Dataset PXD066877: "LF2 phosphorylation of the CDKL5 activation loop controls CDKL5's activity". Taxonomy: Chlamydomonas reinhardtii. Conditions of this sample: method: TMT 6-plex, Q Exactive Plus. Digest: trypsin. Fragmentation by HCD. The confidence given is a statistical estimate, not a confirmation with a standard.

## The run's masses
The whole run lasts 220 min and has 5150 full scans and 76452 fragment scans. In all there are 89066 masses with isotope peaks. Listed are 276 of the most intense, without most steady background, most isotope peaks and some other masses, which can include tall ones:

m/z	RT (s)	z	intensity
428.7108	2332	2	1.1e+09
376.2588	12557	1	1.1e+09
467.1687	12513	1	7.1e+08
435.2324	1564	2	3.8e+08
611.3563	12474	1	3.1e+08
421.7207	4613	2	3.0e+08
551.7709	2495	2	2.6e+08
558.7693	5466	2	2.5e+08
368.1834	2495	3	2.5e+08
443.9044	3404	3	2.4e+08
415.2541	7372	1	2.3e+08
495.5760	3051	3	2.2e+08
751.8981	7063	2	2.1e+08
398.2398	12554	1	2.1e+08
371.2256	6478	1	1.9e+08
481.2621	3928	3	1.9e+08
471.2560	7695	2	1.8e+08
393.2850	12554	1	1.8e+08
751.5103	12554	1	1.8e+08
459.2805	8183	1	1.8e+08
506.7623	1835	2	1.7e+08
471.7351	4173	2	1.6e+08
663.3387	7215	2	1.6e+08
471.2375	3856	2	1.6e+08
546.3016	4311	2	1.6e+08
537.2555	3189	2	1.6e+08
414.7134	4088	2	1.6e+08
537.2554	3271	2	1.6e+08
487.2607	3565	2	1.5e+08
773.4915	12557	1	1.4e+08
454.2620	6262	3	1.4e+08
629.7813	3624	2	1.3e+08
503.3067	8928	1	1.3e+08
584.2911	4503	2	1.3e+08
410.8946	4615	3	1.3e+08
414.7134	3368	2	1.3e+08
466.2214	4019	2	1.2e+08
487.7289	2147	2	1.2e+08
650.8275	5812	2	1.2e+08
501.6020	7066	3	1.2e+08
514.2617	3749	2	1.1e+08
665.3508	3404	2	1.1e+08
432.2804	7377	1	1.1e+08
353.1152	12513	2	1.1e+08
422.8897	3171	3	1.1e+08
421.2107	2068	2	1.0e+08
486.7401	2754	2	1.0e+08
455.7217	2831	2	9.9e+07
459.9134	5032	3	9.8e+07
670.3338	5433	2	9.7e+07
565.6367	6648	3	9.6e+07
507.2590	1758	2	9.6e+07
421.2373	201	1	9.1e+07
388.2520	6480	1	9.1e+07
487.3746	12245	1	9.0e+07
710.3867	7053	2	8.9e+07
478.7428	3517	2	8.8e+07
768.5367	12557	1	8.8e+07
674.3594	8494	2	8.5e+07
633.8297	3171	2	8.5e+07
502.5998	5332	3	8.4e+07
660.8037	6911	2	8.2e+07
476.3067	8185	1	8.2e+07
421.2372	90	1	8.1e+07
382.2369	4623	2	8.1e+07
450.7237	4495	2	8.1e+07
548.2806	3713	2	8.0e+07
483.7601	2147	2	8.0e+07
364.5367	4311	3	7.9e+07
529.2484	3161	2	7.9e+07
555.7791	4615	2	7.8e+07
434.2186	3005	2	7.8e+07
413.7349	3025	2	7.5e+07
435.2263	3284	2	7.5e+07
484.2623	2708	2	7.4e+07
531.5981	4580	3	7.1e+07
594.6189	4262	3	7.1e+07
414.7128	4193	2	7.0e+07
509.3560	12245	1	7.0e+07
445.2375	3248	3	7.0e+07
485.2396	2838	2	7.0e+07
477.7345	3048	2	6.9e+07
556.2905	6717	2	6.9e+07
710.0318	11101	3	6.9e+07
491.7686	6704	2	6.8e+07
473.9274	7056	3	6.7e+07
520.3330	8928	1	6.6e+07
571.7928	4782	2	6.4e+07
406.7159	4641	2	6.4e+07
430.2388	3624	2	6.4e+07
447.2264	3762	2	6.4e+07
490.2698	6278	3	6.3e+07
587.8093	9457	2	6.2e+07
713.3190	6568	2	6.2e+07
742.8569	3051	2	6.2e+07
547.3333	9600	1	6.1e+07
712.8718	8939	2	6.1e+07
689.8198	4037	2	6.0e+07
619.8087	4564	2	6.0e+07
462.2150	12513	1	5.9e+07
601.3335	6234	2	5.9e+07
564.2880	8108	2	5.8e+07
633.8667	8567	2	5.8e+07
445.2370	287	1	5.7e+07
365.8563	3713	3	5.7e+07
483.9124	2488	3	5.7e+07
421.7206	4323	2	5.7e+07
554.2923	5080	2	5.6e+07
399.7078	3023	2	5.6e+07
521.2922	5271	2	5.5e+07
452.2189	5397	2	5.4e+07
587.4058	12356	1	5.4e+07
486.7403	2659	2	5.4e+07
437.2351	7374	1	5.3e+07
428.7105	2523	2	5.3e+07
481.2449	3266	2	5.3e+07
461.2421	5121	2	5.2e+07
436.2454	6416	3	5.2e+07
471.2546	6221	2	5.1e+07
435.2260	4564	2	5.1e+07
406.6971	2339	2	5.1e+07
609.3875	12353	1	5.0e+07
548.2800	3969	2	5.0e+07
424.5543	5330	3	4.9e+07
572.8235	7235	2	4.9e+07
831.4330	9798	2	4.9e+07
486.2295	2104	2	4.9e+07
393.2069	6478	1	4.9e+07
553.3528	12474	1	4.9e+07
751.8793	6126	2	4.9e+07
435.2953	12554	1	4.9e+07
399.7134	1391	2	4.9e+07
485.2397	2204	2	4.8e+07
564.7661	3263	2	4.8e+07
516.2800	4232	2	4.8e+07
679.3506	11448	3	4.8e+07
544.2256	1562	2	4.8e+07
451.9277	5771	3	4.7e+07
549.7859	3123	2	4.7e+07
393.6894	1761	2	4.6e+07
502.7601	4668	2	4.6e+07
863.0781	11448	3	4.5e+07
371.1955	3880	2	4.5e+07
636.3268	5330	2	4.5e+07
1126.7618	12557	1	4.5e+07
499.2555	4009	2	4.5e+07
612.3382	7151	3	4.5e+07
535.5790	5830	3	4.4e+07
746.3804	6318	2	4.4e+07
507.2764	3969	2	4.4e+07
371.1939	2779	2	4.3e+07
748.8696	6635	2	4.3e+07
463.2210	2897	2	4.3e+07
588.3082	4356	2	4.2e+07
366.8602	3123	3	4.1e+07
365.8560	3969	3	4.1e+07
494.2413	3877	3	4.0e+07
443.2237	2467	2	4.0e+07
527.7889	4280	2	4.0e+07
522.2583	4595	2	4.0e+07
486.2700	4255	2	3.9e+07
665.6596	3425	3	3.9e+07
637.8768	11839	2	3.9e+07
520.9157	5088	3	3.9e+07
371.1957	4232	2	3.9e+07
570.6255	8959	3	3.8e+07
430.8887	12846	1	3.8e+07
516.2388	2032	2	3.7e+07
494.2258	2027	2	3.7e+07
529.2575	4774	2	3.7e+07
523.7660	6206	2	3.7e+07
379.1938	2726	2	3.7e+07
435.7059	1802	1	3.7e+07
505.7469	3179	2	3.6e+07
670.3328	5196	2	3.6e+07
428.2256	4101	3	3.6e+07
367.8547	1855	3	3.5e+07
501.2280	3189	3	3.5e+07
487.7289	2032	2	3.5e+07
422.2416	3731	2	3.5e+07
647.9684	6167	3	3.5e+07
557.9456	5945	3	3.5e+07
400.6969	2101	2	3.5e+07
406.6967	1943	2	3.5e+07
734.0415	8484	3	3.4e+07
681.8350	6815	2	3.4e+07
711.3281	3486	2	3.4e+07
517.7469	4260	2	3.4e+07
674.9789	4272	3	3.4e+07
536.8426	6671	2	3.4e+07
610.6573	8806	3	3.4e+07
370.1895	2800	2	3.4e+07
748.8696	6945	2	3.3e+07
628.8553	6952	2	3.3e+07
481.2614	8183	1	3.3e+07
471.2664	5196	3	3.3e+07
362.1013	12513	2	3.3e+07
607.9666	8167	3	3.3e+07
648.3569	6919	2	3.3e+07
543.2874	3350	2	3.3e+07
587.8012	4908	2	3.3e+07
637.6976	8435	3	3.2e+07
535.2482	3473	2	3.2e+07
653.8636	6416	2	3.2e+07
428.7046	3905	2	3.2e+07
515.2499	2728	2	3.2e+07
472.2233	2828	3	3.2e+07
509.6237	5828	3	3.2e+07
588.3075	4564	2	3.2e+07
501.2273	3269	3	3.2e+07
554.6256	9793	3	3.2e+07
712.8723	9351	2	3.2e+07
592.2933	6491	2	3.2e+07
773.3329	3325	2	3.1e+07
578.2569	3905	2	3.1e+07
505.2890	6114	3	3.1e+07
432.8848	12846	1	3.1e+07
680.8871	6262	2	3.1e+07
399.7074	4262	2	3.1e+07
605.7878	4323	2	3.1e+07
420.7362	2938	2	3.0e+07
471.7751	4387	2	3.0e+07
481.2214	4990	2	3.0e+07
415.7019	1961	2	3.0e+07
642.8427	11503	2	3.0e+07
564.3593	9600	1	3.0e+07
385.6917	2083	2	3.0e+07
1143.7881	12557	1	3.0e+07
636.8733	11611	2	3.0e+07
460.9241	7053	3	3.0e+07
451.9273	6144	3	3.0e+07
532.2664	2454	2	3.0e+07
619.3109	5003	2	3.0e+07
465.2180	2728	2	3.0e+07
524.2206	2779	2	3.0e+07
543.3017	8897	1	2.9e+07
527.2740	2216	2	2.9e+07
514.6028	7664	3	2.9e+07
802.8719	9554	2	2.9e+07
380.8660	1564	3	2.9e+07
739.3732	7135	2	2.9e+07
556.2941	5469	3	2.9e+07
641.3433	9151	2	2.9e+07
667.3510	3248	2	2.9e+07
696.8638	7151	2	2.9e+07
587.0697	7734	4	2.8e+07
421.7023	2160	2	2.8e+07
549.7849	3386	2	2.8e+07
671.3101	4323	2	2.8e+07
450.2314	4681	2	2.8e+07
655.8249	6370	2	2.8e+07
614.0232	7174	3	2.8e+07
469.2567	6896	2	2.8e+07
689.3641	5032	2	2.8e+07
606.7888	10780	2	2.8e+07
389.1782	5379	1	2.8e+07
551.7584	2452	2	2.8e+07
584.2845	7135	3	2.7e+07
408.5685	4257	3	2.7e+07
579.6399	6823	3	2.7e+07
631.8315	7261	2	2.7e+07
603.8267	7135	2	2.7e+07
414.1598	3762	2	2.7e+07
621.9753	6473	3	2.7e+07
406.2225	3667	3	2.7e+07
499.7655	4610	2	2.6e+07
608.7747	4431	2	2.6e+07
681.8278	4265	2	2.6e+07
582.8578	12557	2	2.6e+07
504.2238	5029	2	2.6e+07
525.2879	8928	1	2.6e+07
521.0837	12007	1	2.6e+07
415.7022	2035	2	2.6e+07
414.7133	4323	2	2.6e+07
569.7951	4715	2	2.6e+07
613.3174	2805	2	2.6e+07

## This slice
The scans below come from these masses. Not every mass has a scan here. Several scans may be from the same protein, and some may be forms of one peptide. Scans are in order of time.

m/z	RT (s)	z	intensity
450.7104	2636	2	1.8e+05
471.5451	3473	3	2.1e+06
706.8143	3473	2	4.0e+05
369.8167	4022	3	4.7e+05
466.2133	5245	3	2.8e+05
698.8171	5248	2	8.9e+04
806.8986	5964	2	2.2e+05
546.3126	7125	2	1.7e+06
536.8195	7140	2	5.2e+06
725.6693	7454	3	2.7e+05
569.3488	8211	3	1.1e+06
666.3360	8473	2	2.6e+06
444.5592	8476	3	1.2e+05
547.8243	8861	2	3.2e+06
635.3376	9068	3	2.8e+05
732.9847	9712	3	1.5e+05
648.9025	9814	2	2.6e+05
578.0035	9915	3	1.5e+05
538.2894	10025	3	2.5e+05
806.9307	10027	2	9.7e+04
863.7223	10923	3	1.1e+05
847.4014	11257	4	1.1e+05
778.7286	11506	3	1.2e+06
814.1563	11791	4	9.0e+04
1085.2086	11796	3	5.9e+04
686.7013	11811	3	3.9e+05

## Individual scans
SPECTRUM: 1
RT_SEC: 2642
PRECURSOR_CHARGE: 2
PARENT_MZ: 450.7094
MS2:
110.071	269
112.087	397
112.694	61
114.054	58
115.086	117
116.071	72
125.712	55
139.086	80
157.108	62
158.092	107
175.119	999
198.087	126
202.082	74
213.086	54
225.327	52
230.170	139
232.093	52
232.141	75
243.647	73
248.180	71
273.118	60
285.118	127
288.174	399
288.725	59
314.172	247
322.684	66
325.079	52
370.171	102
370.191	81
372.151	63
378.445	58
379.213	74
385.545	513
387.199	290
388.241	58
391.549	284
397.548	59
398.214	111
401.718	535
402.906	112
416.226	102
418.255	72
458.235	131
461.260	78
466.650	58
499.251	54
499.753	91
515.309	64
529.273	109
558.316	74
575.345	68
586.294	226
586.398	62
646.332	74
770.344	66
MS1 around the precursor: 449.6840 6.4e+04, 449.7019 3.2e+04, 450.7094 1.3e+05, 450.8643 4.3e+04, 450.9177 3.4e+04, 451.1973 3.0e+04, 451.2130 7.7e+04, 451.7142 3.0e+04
Peptide: (ac)-ASNGAAPDR
Certainty: more likely than not
Other candidates: none close
Protein: isocitrate lyase (CHLRE_06g282800v5, A8J244), if the peptide is right
Fragment matches: 112.087 -> immonium R-NH3, 114.054 -> b1+, 157.108 -> y1-H2O+, 158.092 -> y1-NH3+, 175.119 -> y1+, 273.118 -> y2-NH3+, 370.171 -> y3-NH3+, 372.151 -> b4+, 387.199 -> y3+, 458.235 -> y4+, 529.273 -> y5+, 586.294 -> y6+, 770.344 -> y8-NH3+

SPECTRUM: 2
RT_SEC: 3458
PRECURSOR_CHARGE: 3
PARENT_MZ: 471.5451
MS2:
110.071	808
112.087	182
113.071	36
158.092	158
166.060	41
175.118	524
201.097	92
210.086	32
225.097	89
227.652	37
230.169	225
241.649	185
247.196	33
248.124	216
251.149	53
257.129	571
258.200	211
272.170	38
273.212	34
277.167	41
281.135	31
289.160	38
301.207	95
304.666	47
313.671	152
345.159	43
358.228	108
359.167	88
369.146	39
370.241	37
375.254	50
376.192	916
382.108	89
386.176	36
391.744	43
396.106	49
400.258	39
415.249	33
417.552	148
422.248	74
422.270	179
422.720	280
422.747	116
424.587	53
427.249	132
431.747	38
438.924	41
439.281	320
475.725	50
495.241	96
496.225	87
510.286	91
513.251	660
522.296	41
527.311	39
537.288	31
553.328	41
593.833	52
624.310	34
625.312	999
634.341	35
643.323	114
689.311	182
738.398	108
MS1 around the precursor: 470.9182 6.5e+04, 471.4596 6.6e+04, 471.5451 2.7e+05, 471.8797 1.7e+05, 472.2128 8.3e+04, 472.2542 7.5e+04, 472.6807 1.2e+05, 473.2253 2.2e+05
Peptide: (tmt)-AGS(ph)M(ox)DIHSNR
Certainty: almost certain
Other candidates: none close
Protein: Uncharacterized protein (CHLRE_16g678808v5, A0A2K3CU23)
Fragment matches: 110.071 -> immonium H, 112.087 -> immonium R-NH3, 158.092 -> y1-NH3+, 175.118 -> y1+, 225.097 -> int. HS, 230.169 -> tag ion, 248.124 -> y4-H2O++, 251.149 -> int. IH, 257.129 -> y4++, 273.212 -> a1+, 289.160 -> y2+, 301.207 -> b1+, 304.666 -> y5-H2O++, 313.671 -> y5++, 358.228 -> b2+, 359.167 -> y3-NH3+, 376.192 -> y3+, 427.249 -> b3-H3PO4+, 495.241 -> y4-H2O+, 496.225 -> y4-NH3+, 513.251 -> y4+, 689.311 -> b5-H3PO4+

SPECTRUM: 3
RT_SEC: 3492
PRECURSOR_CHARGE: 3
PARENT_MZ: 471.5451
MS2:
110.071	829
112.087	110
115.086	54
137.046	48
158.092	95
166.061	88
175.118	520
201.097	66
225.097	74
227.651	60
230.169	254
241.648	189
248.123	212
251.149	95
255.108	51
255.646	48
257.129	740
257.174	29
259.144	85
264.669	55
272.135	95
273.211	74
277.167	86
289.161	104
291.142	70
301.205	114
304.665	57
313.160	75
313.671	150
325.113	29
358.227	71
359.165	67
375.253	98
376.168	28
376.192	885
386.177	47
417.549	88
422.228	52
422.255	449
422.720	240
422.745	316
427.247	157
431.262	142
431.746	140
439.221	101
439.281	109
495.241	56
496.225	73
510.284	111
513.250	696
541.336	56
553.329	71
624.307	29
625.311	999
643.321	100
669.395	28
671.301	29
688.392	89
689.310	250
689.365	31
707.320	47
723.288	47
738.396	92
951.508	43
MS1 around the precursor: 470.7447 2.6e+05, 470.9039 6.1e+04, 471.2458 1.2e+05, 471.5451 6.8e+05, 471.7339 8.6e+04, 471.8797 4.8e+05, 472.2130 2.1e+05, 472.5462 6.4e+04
The same precursor as scan 2. The peaks in common include that scan's b1+, b2+, y1+, y2+, y3+, y4+, y4++ and y5++.
Peptide: (tmt)-AGS(ph)M(ox)DIHSNR
Certainty: almost certain
Other candidates: none close
Protein: Uncharacterized protein (CHLRE_16g678808v5, A0A2K3CU23)
Fragment matches: 110.071 -> immonium H, 112.087 -> immonium R-NH3, 158.092 -> y1-NH3+, 175.118 -> y1+, 225.097 -> int. HS, 230.169 -> tag ion, 248.123 -> y4-H2O++, 251.149 -> int. IH, 257.129 -> y4++, 272.135 -> y2-NH3+, 273.211 -> a1+, 289.161 -> y2+, 301.205 -> b1+, 304.665 -> y5-H2O++, 313.671 -> y5++, 358.227 -> b2+, 359.165 -> y3-NH3+, 376.192 -> y3+, 427.247 -> b3-H3PO4+, 495.241 -> y4-H2O+, 496.225 -> y4-NH3+, 513.250 -> y4+, 689.310 -> b5-H3PO4+, 723.288 -> b5-CH4SO+

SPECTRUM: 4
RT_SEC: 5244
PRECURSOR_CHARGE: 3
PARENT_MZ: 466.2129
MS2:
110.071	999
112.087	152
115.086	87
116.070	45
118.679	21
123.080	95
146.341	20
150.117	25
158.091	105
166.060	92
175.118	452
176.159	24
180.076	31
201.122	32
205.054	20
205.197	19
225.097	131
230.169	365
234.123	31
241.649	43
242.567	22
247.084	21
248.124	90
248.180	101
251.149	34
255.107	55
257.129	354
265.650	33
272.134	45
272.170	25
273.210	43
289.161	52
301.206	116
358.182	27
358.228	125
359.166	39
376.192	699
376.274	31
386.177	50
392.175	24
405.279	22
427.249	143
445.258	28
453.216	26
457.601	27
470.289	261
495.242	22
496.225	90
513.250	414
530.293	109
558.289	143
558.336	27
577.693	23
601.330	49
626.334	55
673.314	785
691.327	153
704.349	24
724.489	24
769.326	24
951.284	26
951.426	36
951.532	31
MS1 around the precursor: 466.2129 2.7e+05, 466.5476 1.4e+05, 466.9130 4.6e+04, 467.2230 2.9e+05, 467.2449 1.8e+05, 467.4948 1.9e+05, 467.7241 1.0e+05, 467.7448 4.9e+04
Compared with scan 2, the neutral mass is about 16.00 Da lighter. The peaks in common include that scan's b1+, b2+, y1+, y2+, y3+, y4+ and y4++.
Peptide: (tmt)-AGS(ph)MDIHSNR
Certainty: almost certain
Other candidates: none close
Protein: Uncharacterized protein (CHLRE_16g678808v5, A0A2K3CU23)
Fragment matches: 110.071 -> immonium H, 112.087 -> immonium R-NH3, 158.091 -> y1-NH3+, 175.118 -> y1+, 225.097 -> int. HS, 230.169 -> tag ion, 248.124 -> y4-H2O++, 251.149 -> int. IH, 257.129 -> y4++, 272.134 -> y2-NH3+, 273.210 -> a1+, 289.161 -> y2+, 301.206 -> b1+, 358.182 -> y3-H2O+, 358.228 -> b2+, 359.166 -> y3-NH3+, 376.192 -> y3+, 427.249 -> b3-H3PO4+, 495.242 -> y4-H2O+, 496.225 -> y4-NH3+, 513.250 -> y4+, 558.289 -> b4-H3PO4+, 626.334 -> y5+, 673.314 -> b5-H3PO4+

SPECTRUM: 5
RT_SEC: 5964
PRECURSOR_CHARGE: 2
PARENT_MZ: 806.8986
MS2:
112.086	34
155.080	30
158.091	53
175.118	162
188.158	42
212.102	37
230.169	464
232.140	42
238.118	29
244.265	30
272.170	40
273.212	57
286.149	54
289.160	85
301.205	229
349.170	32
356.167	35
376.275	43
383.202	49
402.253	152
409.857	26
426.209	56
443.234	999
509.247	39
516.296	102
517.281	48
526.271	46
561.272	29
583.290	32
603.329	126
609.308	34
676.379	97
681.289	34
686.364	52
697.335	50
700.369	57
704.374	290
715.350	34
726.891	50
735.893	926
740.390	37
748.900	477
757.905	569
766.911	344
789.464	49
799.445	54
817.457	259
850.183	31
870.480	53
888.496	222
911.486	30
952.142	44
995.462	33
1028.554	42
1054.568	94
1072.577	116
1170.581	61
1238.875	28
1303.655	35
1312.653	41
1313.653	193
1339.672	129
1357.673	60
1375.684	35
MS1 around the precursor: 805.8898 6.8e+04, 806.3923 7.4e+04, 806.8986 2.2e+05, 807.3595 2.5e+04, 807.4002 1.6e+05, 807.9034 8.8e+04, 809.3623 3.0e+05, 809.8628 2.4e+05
Peptide: (tmt)-ATNSTIATT(ph)PGGGR
Certainty: almost certain
Other candidates: none close
Protein: Uncharacterized protein (CHLRE_16g678808v5, A0A2K3CU23)
Fragment matches: 112.086 -> immonium R-NH3, 155.080 -> int. PG, 158.091 -> y1-NH3+, 175.118 -> y1+, 212.102 -> int. PGG, 230.169 -> tag ion, 232.140 -> y2+, 273.212 -> a1+, 289.160 -> y3+, 301.205 -> b1+, 402.253 -> b2+, 426.209 -> y5-NH3+, 443.234 -> y5+, 516.296 -> b3+, 526.271 -> y6-H3PO4+, 603.329 -> b4+, 676.379 -> a5+, 686.364 -> b5-H2O+, 704.374 -> b5+, 757.905 -> p-H3PO4++, 789.464 -> a6+, 799.445 -> b6-H2O+, 817.457 -> b6+, 870.480 -> b7-H2O+, 888.496 -> b7+, 1072.577 -> b9-H3PO4+

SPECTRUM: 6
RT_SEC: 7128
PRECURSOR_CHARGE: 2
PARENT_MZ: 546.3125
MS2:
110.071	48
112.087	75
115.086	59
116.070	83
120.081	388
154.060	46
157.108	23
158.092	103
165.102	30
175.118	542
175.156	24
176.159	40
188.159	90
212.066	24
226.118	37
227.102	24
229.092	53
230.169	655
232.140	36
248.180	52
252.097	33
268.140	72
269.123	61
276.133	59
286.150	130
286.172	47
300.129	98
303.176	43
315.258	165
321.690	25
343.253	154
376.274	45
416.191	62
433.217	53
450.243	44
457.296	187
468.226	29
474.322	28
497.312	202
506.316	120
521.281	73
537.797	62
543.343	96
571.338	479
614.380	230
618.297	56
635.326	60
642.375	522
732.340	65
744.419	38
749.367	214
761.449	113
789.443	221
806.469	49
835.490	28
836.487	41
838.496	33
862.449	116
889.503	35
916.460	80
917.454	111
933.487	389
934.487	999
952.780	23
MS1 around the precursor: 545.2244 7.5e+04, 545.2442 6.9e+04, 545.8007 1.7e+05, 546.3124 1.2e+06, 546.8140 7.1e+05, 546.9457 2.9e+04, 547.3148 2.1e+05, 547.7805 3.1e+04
Peptide: (tmt)-INNAFQR
Certainty: almost certain
Other candidates: none close
Protein: isocitrate lyase (CHLRE_06g282800v5, A8J244)
Fragment matches: 112.087 -> immonium R-NH3, 120.081 -> immonium F, 157.108 -> y1-H2O+, 158.092 -> y1-NH3+, 175.118 -> y1+, 229.092 -> int. NN, 230.169 -> tag ion, 276.133 -> int. FQ, 286.150 -> y2-NH3+, 300.129 -> int. NNA, 303.176 -> y2+, 315.258 -> a1+, 343.253 -> b1+, 433.217 -> y3-NH3+, 450.243 -> y3+, 457.296 -> b2+, 521.281 -> y4+, 537.797 -> p-NH3++, 543.343 -> a3+, 571.338 -> b3+, 614.380 -> a4+, 618.297 -> y5-NH3+, 635.326 -> y5+, 642.375 -> b4+, 732.340 -> y6-NH3+, 749.367 -> y6+, 761.449 -> a5+, 789.443 -> b5+

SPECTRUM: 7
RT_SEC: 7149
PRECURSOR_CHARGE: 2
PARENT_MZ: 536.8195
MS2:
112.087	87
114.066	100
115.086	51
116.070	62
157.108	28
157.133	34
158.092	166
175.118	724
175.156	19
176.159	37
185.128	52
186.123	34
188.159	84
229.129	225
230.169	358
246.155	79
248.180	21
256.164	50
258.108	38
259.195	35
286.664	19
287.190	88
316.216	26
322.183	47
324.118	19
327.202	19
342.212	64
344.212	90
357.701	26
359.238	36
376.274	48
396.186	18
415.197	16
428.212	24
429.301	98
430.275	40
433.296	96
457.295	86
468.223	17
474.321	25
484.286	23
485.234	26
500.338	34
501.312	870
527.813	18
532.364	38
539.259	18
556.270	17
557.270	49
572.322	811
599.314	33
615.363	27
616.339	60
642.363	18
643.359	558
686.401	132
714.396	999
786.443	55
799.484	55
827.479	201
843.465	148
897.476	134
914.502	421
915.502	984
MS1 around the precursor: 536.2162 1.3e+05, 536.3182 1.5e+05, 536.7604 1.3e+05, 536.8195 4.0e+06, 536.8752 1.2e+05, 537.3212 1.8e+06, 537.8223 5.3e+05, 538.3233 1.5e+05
Peptide: (tmt)-GGIDAAIAR
Certainty: almost certain
Other candidates: none close
Protein: isocitrate lyase (CHLRE_06g282800v5, A8J244)
Fragment matches: 112.087 -> immonium R-NH3, 157.108 -> y1-H2O+, 157.133 -> int. AI-CO, 158.092 -> y1-NH3+, 175.118 -> y1+, 185.128 -> int. AI, 229.129 -> y2-NH3+, 230.169 -> tag ion, 246.155 -> y2+, 256.164 -> int. AAI, 258.108 -> int. DAA, 259.195 -> a1+, 287.190 -> b1+, 316.216 -> a2+, 327.202 -> int. AAIA, 342.212 -> y3-NH3+, 344.212 -> b2+, 359.238 -> y3+, 429.301 -> a3+, 430.275 -> y4+, 457.295 -> b3+, 484.286 -> y5-NH3+, 501.312 -> y5+, 527.813 -> p-H2O++, 572.322 -> b4+, 599.314 -> y6-NH3+, 615.363 -> a5+, 616.339 -> y6+, 643.359 -> b5+, 686.401 -> a6+, 714.396 -> b6+, 786.443 -> y8+, 799.484 -> a7+, 827.479 -> b7+

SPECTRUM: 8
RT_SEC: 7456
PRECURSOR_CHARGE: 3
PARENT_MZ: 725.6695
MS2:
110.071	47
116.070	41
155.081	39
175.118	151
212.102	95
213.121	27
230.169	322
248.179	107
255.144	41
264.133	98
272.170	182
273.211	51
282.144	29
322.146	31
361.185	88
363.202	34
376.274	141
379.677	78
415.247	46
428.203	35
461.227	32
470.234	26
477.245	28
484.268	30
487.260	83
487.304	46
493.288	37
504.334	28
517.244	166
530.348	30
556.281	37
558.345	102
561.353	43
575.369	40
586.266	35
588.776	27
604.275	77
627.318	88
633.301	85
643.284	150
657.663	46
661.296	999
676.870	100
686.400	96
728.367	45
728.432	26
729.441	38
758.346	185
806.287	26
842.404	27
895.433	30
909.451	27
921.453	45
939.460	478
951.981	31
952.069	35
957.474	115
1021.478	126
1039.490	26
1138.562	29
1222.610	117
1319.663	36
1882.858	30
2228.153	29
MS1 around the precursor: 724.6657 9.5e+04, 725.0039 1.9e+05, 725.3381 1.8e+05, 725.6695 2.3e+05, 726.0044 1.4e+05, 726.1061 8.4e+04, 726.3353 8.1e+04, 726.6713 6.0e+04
Peptide: (tmt)-DGDSGPPPSVPNTAS(ph)GGTPR
Certainty: highly likely
Other candidates: none close
Protein: Uncharacterized protein (CHLRE_16g678808v5, A0A2K3CU23)
Fragment matches: 155.081 -> int. GP, 175.118 -> y1+, 212.102 -> int. PN, 230.169 -> tag ion, 255.144 -> y2-NH3+, 264.133 -> int. PPS-H2O, 272.170 -> y2+, 282.144 -> int. PPS, 470.234 -> y5-NH3+, 487.260 -> y5+, 517.244 -> b3+, 556.281 -> y6-H3PO4+, 586.266 -> b4-H2O+, 604.275 -> b4+, 627.318 -> y7-H3PO4+, 633.301 -> a5+, 643.284 -> b5-H2O+, 661.296 -> b5+, 728.367 -> y8-H3PO4+, 758.346 -> b6+, 842.404 -> y9-H3PO4+, 939.460 -> y10-H3PO4+, 1021.478 -> b9-H2O+, 1039.490 -> b9+, 1138.562 -> b10+, 1222.610 -> y13-H3PO4+, 1319.663 -> y14-H3PO4+

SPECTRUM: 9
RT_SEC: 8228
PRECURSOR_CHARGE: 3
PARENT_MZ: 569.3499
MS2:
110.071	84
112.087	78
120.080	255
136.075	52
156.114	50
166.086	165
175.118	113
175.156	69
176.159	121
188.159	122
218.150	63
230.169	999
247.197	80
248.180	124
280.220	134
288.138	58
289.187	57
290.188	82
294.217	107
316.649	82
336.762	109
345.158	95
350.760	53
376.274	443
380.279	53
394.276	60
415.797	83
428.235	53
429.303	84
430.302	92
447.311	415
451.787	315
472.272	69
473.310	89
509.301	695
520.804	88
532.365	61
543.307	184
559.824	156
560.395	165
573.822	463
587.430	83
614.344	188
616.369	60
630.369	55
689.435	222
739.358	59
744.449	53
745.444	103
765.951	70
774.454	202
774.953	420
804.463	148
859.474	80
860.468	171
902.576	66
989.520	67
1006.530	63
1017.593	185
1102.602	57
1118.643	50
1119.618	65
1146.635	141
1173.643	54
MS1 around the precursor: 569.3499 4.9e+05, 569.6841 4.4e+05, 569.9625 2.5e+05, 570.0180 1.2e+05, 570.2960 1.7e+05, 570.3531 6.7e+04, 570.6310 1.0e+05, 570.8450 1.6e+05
Peptide: (tmt)-K(tmt)LSDDEIAK(tmt)
Certainty: almost certain
Other candidates: none close
Protein: isocitrate lyase (CHLRE_06g282800v5, A8J244)
Fragment matches: 230.169 -> tag ion, 294.217 -> b1++, 350.760 -> b2++, 376.274 -> y1+, 394.276 -> b3++, 429.303 -> y2-H2O+, 447.311 -> y2+, 451.787 -> b4++, 509.301 -> b5++, 560.395 -> y3+, 573.822 -> b6++, 587.430 -> b1+, 630.369 -> b7++, 689.435 -> y4+, 804.463 -> y5+, 902.576 -> b4+, 1006.530 -> y7+, 1017.593 -> b5+, 1118.643 -> a6+, 1146.635 -> b6+

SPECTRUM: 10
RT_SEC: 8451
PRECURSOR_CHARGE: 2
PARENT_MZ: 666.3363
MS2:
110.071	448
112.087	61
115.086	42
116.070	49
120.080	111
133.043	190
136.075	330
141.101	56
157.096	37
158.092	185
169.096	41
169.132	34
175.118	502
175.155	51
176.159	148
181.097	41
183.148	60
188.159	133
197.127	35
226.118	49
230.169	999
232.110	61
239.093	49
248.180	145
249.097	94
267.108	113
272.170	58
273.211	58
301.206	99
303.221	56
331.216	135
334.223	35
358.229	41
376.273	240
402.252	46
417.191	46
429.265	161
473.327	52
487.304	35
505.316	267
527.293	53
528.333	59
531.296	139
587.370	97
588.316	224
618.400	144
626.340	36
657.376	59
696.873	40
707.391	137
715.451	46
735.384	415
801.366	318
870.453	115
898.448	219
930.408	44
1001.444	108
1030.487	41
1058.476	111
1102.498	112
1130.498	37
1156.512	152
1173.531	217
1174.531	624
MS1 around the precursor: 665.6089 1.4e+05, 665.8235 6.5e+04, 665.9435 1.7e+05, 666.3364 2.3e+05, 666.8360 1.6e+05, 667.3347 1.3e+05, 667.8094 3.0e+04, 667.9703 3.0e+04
Peptide: (tmt)-TAEGFYC(cam)VR
Certainty: almost certain
Other candidates: none close
Protein: isocitrate lyase (CHLRE_06g282800v5, A8J244)
Fragment matches: 112.087 -> immonium R-NH3, 120.080 -> immonium F, 133.043 -> immonium C(cam), 136.075 -> immonium Y, 158.092 -> y1-NH3+, 175.118 -> y1+, 230.169 -> tag ion, 303.221 -> a1+, 331.216 -> b1+, 402.252 -> b2+, 417.191 -> y3-NH3+, 531.296 -> b3+, 588.316 -> b4+, 707.391 -> a5+, 735.384 -> b5+, 801.366 -> y6+, 870.453 -> a6+, 898.448 -> b6+, 930.408 -> y7+, 1001.444 -> y8+, 1030.487 -> a7+, 1058.476 -> b7+

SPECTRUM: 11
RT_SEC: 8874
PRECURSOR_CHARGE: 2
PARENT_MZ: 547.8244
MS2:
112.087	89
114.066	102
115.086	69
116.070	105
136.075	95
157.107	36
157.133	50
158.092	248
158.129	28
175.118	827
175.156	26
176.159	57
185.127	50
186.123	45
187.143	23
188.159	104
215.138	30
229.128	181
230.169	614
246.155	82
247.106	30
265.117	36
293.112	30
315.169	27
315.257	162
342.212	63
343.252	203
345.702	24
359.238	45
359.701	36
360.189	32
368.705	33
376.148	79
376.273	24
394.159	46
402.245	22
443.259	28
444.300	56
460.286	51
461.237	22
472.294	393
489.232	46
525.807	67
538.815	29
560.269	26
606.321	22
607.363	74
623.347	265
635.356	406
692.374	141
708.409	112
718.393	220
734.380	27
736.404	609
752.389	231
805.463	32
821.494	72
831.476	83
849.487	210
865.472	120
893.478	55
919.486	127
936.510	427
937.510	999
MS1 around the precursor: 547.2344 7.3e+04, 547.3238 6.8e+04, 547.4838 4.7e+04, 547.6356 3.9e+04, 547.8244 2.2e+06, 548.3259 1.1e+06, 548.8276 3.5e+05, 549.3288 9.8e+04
Peptide: (tmt)-IEYTLAR
Certainty: almost certain
Other candidates: none close
Protein: isocitrate lyase (CHLRE_06g282800v5, A8J244)
Fragment matches: 112.087 -> immonium R-NH3, 136.075 -> immonium Y, 157.107 -> y1-H2O+, 157.133 -> int. LA-CO, 158.092 -> y1-NH3+, 175.118 -> y1+, 185.127 -> int. LA, 187.143 -> int. TL-CO, 215.138 -> int. TL, 229.128 -> y2-NH3+, 230.169 -> tag ion, 246.155 -> y2+, 247.106 -> int. YT-H2O, 265.117 -> int. YT, 293.112 -> int. EY, 315.257 -> a1+, 342.212 -> y3-NH3+, 343.252 -> b1+, 359.238 -> y3+, 376.148 -> int. EYT-H2O, 394.159 -> int. EYT, 443.259 -> y4-NH3+, 444.300 -> a2+, 460.286 -> y4+, 472.294 -> b2+, 538.815 -> p-H2O++, 606.321 -> y5-NH3+, 607.363 -> a3+, 623.347 -> y5+, 635.356 -> b3+, 708.409 -> a4+, 718.393 -> b4-H2O+, 734.380 -> y6-H2O+, 736.404 -> b4+, 752.389 -> y6+, 821.494 -> a5+, 831.476 -> b5-H2O+, 849.487 -> b5+

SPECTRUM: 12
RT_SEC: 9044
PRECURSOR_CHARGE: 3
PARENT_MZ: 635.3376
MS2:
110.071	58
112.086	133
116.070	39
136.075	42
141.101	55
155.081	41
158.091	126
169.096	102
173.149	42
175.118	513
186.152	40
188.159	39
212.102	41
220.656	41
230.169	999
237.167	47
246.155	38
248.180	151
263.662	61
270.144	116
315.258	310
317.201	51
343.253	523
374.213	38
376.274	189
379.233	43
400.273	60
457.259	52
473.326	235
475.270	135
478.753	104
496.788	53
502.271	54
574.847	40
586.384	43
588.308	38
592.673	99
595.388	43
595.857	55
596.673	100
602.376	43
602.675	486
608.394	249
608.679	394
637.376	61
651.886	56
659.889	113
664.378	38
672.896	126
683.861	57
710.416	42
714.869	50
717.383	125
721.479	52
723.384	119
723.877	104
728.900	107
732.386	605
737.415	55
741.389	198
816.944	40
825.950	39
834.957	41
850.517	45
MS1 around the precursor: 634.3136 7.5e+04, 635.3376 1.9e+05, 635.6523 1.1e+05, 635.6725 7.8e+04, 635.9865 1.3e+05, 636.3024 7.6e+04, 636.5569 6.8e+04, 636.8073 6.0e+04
Peptide: (tmt)-LPPALEAARSS(ph)QQAR
Certainty: about even
Other candidates: (tmt)-LPPALEAARS(ph)SQQAR (about even)
Localization is not certain.
Protein: Uncharacterized protein (CHLRE_16g678808v5, A0A2K3CU23)
Fragment matches (best match): 112.086 -> immonium R-NH3, 158.091 -> y1-NH3+, 175.118 -> y1+, 230.169 -> tag ion, 246.155 -> y2+, 315.258 -> a1+, 343.253 -> b1+, 374.213 -> y3+, 379.233 -> int. PPAL, 478.753 -> y9-H3PO4++, 502.271 -> y4+, 574.847 -> b9++, 602.675 -> p-H3PO4+++, 608.394 -> b4+, 683.861 -> y13-H3PO4++, 721.479 -> b5+, 732.386 -> y14-H3PO4++, 850.517 -> b6+

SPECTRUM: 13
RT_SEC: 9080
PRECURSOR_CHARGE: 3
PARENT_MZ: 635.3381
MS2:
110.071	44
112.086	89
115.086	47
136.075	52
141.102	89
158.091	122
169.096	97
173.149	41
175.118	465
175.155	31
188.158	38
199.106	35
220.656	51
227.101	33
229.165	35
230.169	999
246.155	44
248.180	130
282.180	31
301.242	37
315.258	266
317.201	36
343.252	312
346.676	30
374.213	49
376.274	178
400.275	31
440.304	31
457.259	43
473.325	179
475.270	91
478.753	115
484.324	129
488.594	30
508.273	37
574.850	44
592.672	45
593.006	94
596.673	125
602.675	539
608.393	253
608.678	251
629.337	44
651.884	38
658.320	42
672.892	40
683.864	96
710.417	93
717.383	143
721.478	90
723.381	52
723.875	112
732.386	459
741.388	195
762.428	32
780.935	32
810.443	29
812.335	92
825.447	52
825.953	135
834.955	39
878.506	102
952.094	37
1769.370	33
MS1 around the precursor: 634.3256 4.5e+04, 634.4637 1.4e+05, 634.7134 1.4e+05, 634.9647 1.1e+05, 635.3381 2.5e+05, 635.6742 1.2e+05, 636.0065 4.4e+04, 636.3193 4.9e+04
Peptide: (tmt)-LPPALEAARSS(ph)QQAR
Certainty: about even
Other candidates: (tmt)-LPPALEAARS(ph)SQQAR (about even)
Localization is not certain.
Protein: Uncharacterized protein (CHLRE_16g678808v5, A0A2K3CU23)
Fragment matches (best match): 112.086 -> immonium R-NH3, 141.102 -> int. PA-CO, 158.091 -> y1-NH3+, 169.096 -> int. PA, 175.118 -> y1+, 230.169 -> tag ion, 246.155 -> y2+, 282.180 -> int. PAL, 315.258 -> a1+, 343.252 -> b1+, 374.213 -> y3+, 440.304 -> b2+, 478.753 -> y9-H3PO4++, 508.273 -> int. PPALE, 574.850 -> b9++, 602.675 -> p-H3PO4+++, 608.393 -> b4+, 658.320 -> y6-H3PO4+, 683.864 -> y13-H3PO4++, 721.478 -> b5+, 732.386 -> y14-H3PO4++, 780.935 -> b13-H3PO4++

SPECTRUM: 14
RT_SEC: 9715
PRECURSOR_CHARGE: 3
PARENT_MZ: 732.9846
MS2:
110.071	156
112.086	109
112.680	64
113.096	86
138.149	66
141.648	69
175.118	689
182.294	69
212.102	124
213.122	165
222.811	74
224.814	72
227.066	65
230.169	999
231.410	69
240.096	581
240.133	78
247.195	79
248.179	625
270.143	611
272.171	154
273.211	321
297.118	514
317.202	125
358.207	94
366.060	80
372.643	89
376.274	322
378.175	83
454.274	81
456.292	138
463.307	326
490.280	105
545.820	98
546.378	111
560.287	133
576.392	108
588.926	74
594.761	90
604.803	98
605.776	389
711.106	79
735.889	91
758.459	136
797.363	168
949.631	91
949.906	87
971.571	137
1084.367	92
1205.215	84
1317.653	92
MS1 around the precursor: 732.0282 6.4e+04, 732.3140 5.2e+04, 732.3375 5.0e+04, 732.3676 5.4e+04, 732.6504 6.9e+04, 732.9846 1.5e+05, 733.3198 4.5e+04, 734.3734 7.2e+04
Peptide: unidentified

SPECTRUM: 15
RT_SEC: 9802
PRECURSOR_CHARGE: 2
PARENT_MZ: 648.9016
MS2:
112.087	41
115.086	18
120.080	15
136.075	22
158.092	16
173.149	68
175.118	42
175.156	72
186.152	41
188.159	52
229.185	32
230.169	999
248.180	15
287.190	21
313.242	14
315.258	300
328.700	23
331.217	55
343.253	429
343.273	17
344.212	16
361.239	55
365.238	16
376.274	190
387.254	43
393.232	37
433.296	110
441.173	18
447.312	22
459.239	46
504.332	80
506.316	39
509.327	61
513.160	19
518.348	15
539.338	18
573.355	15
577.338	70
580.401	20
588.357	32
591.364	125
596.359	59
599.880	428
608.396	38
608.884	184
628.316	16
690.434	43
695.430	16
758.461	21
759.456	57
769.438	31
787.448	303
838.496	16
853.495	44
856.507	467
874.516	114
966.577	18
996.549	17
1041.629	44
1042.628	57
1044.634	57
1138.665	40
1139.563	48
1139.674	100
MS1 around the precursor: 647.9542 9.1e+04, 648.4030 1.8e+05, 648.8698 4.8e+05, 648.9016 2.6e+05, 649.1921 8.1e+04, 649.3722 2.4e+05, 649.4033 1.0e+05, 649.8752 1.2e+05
Peptide: (tmt)-TLGSLGYK(tmt)
Certainty: highly likely
Other candidates: none close
Protein: isocitrate lyase (CHLRE_06g282800v5, A8J244)
Fragment matches: 136.075 -> immonium Y, 230.169 -> tag ion, 331.217 -> b1+, 376.274 -> y1+, 539.338 -> y2+, 588.357 -> b4+, 596.359 -> y3+, 758.461 -> b6+, 853.495 -> y6+, 966.577 -> y7+

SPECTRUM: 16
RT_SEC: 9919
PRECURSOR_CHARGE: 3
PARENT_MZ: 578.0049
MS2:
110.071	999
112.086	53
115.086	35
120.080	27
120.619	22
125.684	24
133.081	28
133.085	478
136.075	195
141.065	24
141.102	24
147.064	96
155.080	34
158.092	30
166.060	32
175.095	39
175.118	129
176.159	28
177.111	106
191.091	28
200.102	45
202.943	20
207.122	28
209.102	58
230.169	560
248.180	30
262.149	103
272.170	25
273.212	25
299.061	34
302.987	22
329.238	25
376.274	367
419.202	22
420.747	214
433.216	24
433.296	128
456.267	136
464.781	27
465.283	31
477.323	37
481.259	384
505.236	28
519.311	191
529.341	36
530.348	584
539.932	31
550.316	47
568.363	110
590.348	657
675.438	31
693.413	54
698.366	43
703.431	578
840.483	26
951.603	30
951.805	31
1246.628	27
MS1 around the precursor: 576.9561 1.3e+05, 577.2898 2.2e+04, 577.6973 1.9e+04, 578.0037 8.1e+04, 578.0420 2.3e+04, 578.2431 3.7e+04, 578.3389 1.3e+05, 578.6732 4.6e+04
Peptide: (tmt)-FAAAIHAQYPGK(tmt)
Certainty: almost certain
Other candidates: none close
Protein: isocitrate lyase (CHLRE_06g282800v5, A8J244)
Fragment matches: 110.071 -> immonium H, 120.080 -> immonium F, 136.075 -> immonium Y, 155.080 -> int. PG, 200.102 -> int. AQ, 209.102 -> int. HA, 230.169 -> tag ion, 376.274 -> y1+, 420.747 -> b6++, 433.296 -> y2+, 456.267 -> b7++, 519.311 -> b3+, 530.348 -> y3+, 590.348 -> b4+, 675.438 -> a5+, 693.413 -> y4+, 703.431 -> b5+, 840.483 -> b6+

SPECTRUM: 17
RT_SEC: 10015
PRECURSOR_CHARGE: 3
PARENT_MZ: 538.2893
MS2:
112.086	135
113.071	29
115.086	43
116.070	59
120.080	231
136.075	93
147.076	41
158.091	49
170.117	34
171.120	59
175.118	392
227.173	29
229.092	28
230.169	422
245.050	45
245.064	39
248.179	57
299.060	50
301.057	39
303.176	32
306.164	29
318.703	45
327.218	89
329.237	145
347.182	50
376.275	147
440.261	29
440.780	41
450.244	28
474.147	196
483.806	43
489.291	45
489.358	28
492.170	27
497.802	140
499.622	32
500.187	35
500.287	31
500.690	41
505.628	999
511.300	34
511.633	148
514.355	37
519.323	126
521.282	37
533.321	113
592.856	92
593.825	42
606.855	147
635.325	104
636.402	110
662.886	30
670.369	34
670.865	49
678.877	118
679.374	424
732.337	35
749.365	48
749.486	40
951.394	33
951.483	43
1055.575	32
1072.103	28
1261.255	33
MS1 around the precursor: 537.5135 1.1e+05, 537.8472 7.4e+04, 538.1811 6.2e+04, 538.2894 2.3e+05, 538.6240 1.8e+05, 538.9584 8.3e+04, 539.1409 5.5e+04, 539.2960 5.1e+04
Compared with scan 6, this peptide measures about 521.24 Da heavier. Shared peaks include that scan's y1+, y2+, y3+, y4+, y5+ and y6+.
Peptide: (tmt)-VVS(ph)RINNAFQR
Certainty: almost certain
Other candidates: none close
Protein: isocitrate lyase (CHLRE_06g282800v5, A8J244)
Fragment matches: 112.086 -> immonium R-NH3, 120.080 -> immonium F, 158.091 -> y1-NH3+, 175.118 -> y1+, 229.092 -> int. NN, 230.169 -> tag ion, 303.176 -> y2+, 327.218 -> b4-H3PO4++, 329.237 -> b1+, 440.780 -> b6-H3PO4++, 450.244 -> y3+, 497.802 -> b7-H3PO4++, 505.628 -> p-H3PO4+++, 521.282 -> y4+, 533.321 -> b8-H3PO4++, 593.825 -> y10-H3PO4++, 606.855 -> b9-H3PO4++, 635.325 -> y5+, 732.337 -> y6-NH3+, 749.365 -> y6+

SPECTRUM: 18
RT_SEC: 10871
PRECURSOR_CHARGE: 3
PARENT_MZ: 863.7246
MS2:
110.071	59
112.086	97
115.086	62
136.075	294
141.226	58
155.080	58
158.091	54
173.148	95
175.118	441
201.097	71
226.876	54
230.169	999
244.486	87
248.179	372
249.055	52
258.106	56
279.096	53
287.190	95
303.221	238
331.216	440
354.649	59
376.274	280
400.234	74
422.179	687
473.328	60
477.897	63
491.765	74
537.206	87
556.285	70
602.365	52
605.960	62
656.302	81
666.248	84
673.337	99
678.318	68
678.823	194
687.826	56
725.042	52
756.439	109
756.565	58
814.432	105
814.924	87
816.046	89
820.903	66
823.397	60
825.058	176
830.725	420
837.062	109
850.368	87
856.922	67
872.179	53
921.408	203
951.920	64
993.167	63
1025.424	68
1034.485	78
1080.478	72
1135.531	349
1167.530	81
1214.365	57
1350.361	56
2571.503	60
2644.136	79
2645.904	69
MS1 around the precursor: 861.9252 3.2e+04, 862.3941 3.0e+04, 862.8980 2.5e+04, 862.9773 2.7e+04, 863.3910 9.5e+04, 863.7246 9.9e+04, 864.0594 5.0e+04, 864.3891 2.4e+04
Peptide: (tmt)-TPGTGRNS(ph)EEDTLAALEDSC(cam)R with an M+1 precursor
Certainty: highly likely
Other candidates: (tmt)-TPGT(ph)GRNSEEDTLAALEDSC(cam)R with an M+1 precursor (less likely)
Localization is not certain.
Protein: Uncharacterized protein (CHLRE_16g678808v5, A0A2K3CU23)
Fragment matches (best match): 112.086 -> immonium R-NH3, 155.080 -> int. PG, 158.091 -> y1-NH3+, 175.118 -> y1+, 230.169 -> tag ion, 303.221 -> a1+, 331.216 -> b1+, 400.234 -> b6++, 422.179 -> y3+, 491.765 -> b8-H3PO4++, 537.206 -> y4+, 556.285 -> b9-H3PO4++, 666.248 -> y5+, 678.318 -> b11-H3PO4++, 678.823 -> b11-H3PO4++ iso1, 820.903 -> b14-H3PO4++, 830.725 -> p-H3PO4+++, 850.368 -> y7+, 921.408 -> y8+, 1034.485 -> y9+, 1080.478 -> y20-H3PO4++, 1135.531 -> y10+

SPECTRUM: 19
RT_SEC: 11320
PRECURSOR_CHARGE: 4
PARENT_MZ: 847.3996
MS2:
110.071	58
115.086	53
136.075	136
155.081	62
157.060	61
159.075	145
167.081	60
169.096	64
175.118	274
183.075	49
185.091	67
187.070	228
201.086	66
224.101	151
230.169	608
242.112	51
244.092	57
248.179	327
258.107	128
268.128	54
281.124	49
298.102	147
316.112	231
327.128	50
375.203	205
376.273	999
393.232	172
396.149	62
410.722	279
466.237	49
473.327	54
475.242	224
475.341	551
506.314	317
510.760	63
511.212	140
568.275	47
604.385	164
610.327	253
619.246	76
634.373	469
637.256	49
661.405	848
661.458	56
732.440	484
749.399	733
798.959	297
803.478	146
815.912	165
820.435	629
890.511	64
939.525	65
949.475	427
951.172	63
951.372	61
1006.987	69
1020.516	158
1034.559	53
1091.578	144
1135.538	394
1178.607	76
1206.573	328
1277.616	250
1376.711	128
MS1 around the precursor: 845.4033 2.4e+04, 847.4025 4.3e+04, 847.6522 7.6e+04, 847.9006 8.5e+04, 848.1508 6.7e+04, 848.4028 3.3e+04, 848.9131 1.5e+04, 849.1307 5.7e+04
Peptide: (tmt)-YLQDAEADAAPSGPGNGS(ph)PTSGGSSAAGEVK(tmt)
Certainty: more likely than not
Other candidates: (tmt)-YLQDAEADAAPS(ph)GPGNGSPTSGGSSAAGEVK(tmt) (less likely)
Localization is not certain.
Protein: Uncharacterized protein (CHLRE_16g678808v5, A0A2K3CU23)
Fragment matches (best match): 136.075 -> immonium Y, 155.081 -> int. GP, 159.075 -> int. SA, 167.081 -> int. PS-H2O, 169.096 -> int. AP, 183.075 -> int. AE-H2O, 185.091 -> int. PS, 187.070 -> int. DA, 201.086 -> int. AE, 224.101 -> int. PSG-H2O, 230.169 -> tag ion, 242.112 -> int. PSG, 244.092 -> int. QD, 258.107 -> int. ADA, 298.102 -> int. DAE-H2O, 316.112 -> int. DAE, 376.273 -> y1+, 393.232 -> b1+, 475.341 -> y2+, 506.314 -> b2+, 604.385 -> y3+, 634.373 -> b3+, 661.405 -> y4+, 732.440 -> y5+, 749.399 -> b4+, 803.478 -> y6+, 820.435 -> b5+, 890.511 -> y7+, 949.475 -> b6+, 1020.516 -> b7+, 1034.559 -> y9+, 1091.578 -> y10+, 1135.538 -> b8+, 1178.607 -> y11+, 1206.573 -> b9+, 1277.616 -> b10+, 1376.711 -> y13+

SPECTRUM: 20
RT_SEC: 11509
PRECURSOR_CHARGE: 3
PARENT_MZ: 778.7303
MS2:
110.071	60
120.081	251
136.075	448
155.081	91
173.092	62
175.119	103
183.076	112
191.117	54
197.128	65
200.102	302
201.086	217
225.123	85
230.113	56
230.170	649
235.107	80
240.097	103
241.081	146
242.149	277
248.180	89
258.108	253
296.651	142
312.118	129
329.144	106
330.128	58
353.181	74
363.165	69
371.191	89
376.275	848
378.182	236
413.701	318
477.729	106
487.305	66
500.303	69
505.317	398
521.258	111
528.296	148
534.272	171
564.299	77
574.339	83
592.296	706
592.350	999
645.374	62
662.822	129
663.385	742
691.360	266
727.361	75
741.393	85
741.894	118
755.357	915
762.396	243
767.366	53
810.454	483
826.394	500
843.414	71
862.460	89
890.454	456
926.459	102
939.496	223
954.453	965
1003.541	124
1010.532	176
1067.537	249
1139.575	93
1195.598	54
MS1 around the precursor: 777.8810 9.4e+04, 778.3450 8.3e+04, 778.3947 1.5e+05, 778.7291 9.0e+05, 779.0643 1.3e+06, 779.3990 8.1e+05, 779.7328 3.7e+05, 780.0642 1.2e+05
Peptide: (tmt)-GM(ox)SAYAQLQEAEFASEK(tmt)
Certainty: almost certain
Other candidates: none close
Protein: isocitrate lyase (CHLRE_06g282800v5, A8J244)
Fragment matches: 120.081 -> immonium F, 136.075 -> immonium Y, 173.092 -> int. EA-CO, 183.076 -> int. EA-H2O, 200.102 -> int. AQ, 201.086 -> int. EA, 230.113 -> int. QE-CO, 230.170 -> tag ion, 235.107 -> int. AY, 240.097 -> int. QE-H2O, 242.149 -> int. QL, 258.108 -> int. QE, 312.118 -> int. EAE-H2O, 329.144 -> int. QEA, 330.128 -> int. EAE, 353.181 -> int. LQE-H2O, 363.165 -> int. YAQ, 371.191 -> int. LQE, 376.275 -> y1+, 487.305 -> y2-H2O+, 505.317 -> y2+, 521.258 -> b3+, 528.296 -> b4-CH4SO+, 564.299 -> a4+, 574.339 -> y3-H2O+, 592.296 -> b4+, 592.350 -> y3+, 645.374 -> y4-H2O+, 663.385 -> y4+, 691.360 -> b5-CH4SO+, 727.361 -> a5+, 755.357 -> b5+, 762.396 -> b6-CH4SO+, 810.454 -> y5+, 826.394 -> b6+, 890.454 -> b7-CH4SO+, 926.459 -> a7+, 939.496 -> y6+, 954.453 -> b7+, 1003.541 -> b8-CH4SO+, 1010.532 -> y7+, 1067.537 -> b8+, 1139.575 -> y8+, 1195.598 -> b9+

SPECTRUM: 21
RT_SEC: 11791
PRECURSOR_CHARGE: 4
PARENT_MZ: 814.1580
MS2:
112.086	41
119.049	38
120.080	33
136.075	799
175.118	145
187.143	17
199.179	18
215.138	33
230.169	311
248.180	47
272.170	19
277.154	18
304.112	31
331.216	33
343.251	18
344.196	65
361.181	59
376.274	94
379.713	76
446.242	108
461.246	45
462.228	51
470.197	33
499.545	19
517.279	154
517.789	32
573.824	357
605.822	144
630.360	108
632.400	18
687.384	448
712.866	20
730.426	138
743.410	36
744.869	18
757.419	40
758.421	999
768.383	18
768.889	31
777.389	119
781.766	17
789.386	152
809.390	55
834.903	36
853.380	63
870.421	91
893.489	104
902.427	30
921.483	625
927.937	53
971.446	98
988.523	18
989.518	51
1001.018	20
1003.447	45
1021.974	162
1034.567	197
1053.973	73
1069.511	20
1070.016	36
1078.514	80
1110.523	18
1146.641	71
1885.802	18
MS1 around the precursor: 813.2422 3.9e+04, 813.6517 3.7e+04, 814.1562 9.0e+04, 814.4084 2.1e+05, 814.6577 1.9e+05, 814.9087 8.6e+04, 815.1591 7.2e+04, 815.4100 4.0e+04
Peptide: (tmt)-TDALGAYLLTSDADEYDK(tmt)PFM(ox)TGER
Certainty: almost certain
Other candidates: none close
Protein: isocitrate lyase (CHLRE_06g282800v5, A8J244)
Fragment matches: 112.086 -> immonium R-NH3, 120.080 -> immonium F, 136.075 -> immonium Y, 175.118 -> y1+, 187.143 -> int. LT-CO, 215.138 -> int. LT, 230.169 -> tag ion, 277.154 -> int. YL, 304.112 -> int. TSD, 331.216 -> b1+, 361.181 -> y3+, 446.242 -> b2+, 462.228 -> y4+, 517.279 -> b3+, 573.824 -> y8-CH4SO++, 605.822 -> y8++, 630.360 -> b4+, 687.384 -> b5+, 712.866 -> y10-CH4SO++, 730.426 -> a6+, 744.869 -> y10++, 758.421 -> b6+, 777.389 -> y11-CH4SO++, 789.386 -> y7-CH4SO+, 809.390 -> y11++, 853.380 -> y7+, 870.421 -> y13-CH4SO++, 893.489 -> a7+, 902.427 -> y13++, 921.483 -> b7+, 971.446 -> y15-CH4SO++, 1003.447 -> y15++, 1021.974 -> y16-CH4SO++, 1034.567 -> b8+, 1053.973 -> y16++, 1078.514 -> y17-CH4SO++, 1110.523 -> y17++, 1146.641 -> y8-CH4SO+

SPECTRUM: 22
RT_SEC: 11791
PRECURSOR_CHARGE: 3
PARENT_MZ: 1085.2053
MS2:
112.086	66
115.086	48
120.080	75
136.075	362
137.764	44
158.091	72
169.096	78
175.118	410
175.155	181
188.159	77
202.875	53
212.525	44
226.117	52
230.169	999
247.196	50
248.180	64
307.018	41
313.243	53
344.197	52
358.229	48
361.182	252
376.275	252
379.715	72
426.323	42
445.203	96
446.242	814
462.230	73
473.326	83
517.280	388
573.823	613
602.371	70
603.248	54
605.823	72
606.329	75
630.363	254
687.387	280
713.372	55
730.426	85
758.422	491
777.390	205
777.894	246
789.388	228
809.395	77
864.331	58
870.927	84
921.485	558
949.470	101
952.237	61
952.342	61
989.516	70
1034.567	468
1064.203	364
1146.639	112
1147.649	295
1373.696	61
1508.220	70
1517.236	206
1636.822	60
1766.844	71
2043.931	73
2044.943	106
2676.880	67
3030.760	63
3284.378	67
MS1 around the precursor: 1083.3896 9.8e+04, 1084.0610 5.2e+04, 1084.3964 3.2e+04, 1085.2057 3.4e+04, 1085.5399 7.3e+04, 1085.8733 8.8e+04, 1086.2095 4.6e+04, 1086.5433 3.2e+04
Same neutral mass as scan 21, in a different charge state and at about the same time. Shared peaks include scan 21's b6+, b7+, b8+, y1+, y3+, y4+, y8++ and y11++.
Peptide: (tmt)-TDALGAYLLTSDADEYDK(tmt)PFM(ox)TGER
Certainty: almost certain
Other candidates: none close
Protein: isocitrate lyase (CHLRE_06g282800v5, A8J244)
Fragment matches: 112.086 -> immonium R-NH3, 120.080 -> immonium F, 136.075 -> immonium Y, 158.091 -> y1-NH3+, 175.118 -> y1+, 230.169 -> tag ion, 361.182 -> y3+, 445.203 -> y4-NH3+, 446.242 -> b2+, 462.230 -> y4+, 517.280 -> b3+, 573.823 -> y8-CH4SO++, 602.371 -> a4+, 605.823 -> y8++, 606.329 -> y8++ iso1, 630.363 -> b4+, 687.387 -> b5+, 730.426 -> a6+, 758.422 -> b6+, 777.390 -> y11-CH4SO++, 777.894 -> y11-CH4SO++ iso1, 789.388 -> y7-CH4SO+, 809.395 -> y11++, 921.485 -> b7+, 1034.567 -> b8+, 1146.639 -> y8-CH4SO+, 1147.649 -> b9+, 1636.822 -> b14+

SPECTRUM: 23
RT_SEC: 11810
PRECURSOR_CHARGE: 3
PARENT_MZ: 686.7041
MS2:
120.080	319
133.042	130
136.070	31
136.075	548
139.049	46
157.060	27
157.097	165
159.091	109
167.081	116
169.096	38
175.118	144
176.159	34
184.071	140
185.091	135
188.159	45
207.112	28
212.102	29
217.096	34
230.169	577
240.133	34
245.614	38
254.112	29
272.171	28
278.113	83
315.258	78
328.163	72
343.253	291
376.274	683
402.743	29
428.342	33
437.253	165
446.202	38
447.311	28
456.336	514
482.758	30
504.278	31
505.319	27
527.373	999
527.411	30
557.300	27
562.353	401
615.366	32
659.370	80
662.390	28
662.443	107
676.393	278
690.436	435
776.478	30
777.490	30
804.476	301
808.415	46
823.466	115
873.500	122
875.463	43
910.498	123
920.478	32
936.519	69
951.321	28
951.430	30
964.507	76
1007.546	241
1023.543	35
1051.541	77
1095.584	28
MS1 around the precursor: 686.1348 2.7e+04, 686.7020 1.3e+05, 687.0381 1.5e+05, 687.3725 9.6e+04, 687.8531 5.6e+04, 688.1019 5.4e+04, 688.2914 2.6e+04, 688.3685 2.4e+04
Peptide: (tmt)-LLAYNC(cam)SPSFNWK(tmt)
Certainty: almost certain
Other candidates: none close
Protein: isocitrate lyase (CHLRE_06g282800v5, A8J244)
Fragment matches: 120.080 -> immonium F, 133.042 -> immonium C(cam), 136.075 -> immonium Y, 157.097 -> int. SP-CO, 159.091 -> immonium W, 167.081 -> int. SP-H2O, 185.091 -> int. SP, 230.169 -> tag ion, 278.113 -> int. YN, 315.258 -> a1+, 343.253 -> b1+, 376.274 -> y1+, 428.342 -> a2+, 446.202 -> int. PSFN, 456.336 -> b2+, 504.278 -> y6++, 527.373 -> b3+, 562.353 -> y2+, 659.370 -> y3-NH3+, 662.443 -> a4+, 676.393 -> y3+, 690.436 -> b4+, 776.478 -> a5+, 804.476 -> b5+, 823.466 -> y4+, 910.498 -> y5+, 936.519 -> a6+, 964.507 -> b6+, 1007.546 -> y6+, 1023.543 -> a7+, 1051.541 -> b7+

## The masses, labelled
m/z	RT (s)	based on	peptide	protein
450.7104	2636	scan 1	(ac)-ASNGAAPDR (uncertain)	isocitrate lyase (A8J244), if the peptide is right
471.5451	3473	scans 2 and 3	(tmt)-AGS(ph)M(ox)DIHSNR	Uncharacterized protein (A0A2K3CU23)
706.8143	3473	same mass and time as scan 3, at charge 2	(tmt)-AGS(ph)M(ox)DIHSNR	Uncharacterized protein (A0A2K3CU23)
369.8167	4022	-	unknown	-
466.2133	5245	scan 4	(tmt)-AGS(ph)MDIHSNR	Uncharacterized protein (A0A2K3CU23)
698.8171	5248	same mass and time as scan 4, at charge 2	(tmt)-AGS(ph)MDIHSNR	Uncharacterized protein (A0A2K3CU23)
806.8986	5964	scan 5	(tmt)-ATNSTIATT(ph)PGGGR	Uncharacterized protein (A0A2K3CU23)
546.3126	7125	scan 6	(tmt)-INNAFQR	isocitrate lyase (A8J244)
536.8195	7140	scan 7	(tmt)-GGIDAAIAR	isocitrate lyase (A8J244)
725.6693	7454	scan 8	(tmt)-DGDSGPPPSVPNTAS(ph)GGTPR	Uncharacterized protein (A0A2K3CU23)
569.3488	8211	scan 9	(tmt)-K(tmt)LSDDEIAK(tmt)	isocitrate lyase (A8J244)
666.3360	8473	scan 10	(tmt)-TAEGFYC(cam)VR	isocitrate lyase (A8J244)
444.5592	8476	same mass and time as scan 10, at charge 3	(tmt)-TAEGFYC(cam)VR	isocitrate lyase (A8J244)
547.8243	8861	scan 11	(tmt)-IEYTLAR	isocitrate lyase (A8J244)
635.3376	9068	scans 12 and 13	(tmt)-LPPALEAARSS(ph)QQAR (site uncertain)	Uncharacterized protein (A0A2K3CU23)
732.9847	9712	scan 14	unknown	-
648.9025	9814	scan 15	(tmt)-TLGSLGYK(tmt)	isocitrate lyase (A8J244)
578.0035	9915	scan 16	(tmt)-FAAAIHAQYPGK(tmt)	isocitrate lyase (A8J244)
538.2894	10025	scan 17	(tmt)-VVS(ph)RINNAFQR	isocitrate lyase (A8J244)
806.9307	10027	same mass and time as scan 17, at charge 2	(tmt)-VVS(ph)RINNAFQR	isocitrate lyase (A8J244)
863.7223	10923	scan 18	(tmt)-TPGTGRNS(ph)EEDTLAALEDSC(cam)R with an M+1 precursor (site uncertain)	Uncharacterized protein (A0A2K3CU23)
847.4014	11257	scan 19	(tmt)-YLQDAEADAAPSGPGNGS(ph)PTSGGSSAAGEVK(tmt) (site uncertain)	Uncharacterized protein (A0A2K3CU23)
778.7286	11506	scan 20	(tmt)-GM(ox)SAYAQLQEAEFASEK(tmt)	isocitrate lyase (A8J244)
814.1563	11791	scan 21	(tmt)-TDALGAYLLTSDADEYDK(tmt)PFM(ox)TGER	isocitrate lyase (A8J244)
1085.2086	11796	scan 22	(tmt)-TDALGAYLLTSDADEYDK(tmt)PFM(ox)TGER	isocitrate lyase (A8J244)
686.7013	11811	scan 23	(tmt)-LLAYNC(cam)SPSFNWK(tmt)	isocitrate lyase (A8J244)

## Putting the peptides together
- Scans 2, 3, 4, 5, 8, 12, 13, 18 and 19: 6 peptides of Uncharacterized protein (CHLRE_16g678808v5, A0A2K3CU23). These scans cover residues 132-141, 181-195, 386-416 and 979-1033 of its 1380 residues.
- Scans 6, 7, 9, 10, 11, 15, 16, 17, 20, 21, 22 and 23: 11 peptides of isocitrate lyase (CHLRE_06g282800v5, A8J244). These scans cover residues 32-38, 108-118, 216-258, 284-308, 310-318, 322-329 and 356-372 of its 417 residues. Scan 1 may belong here too.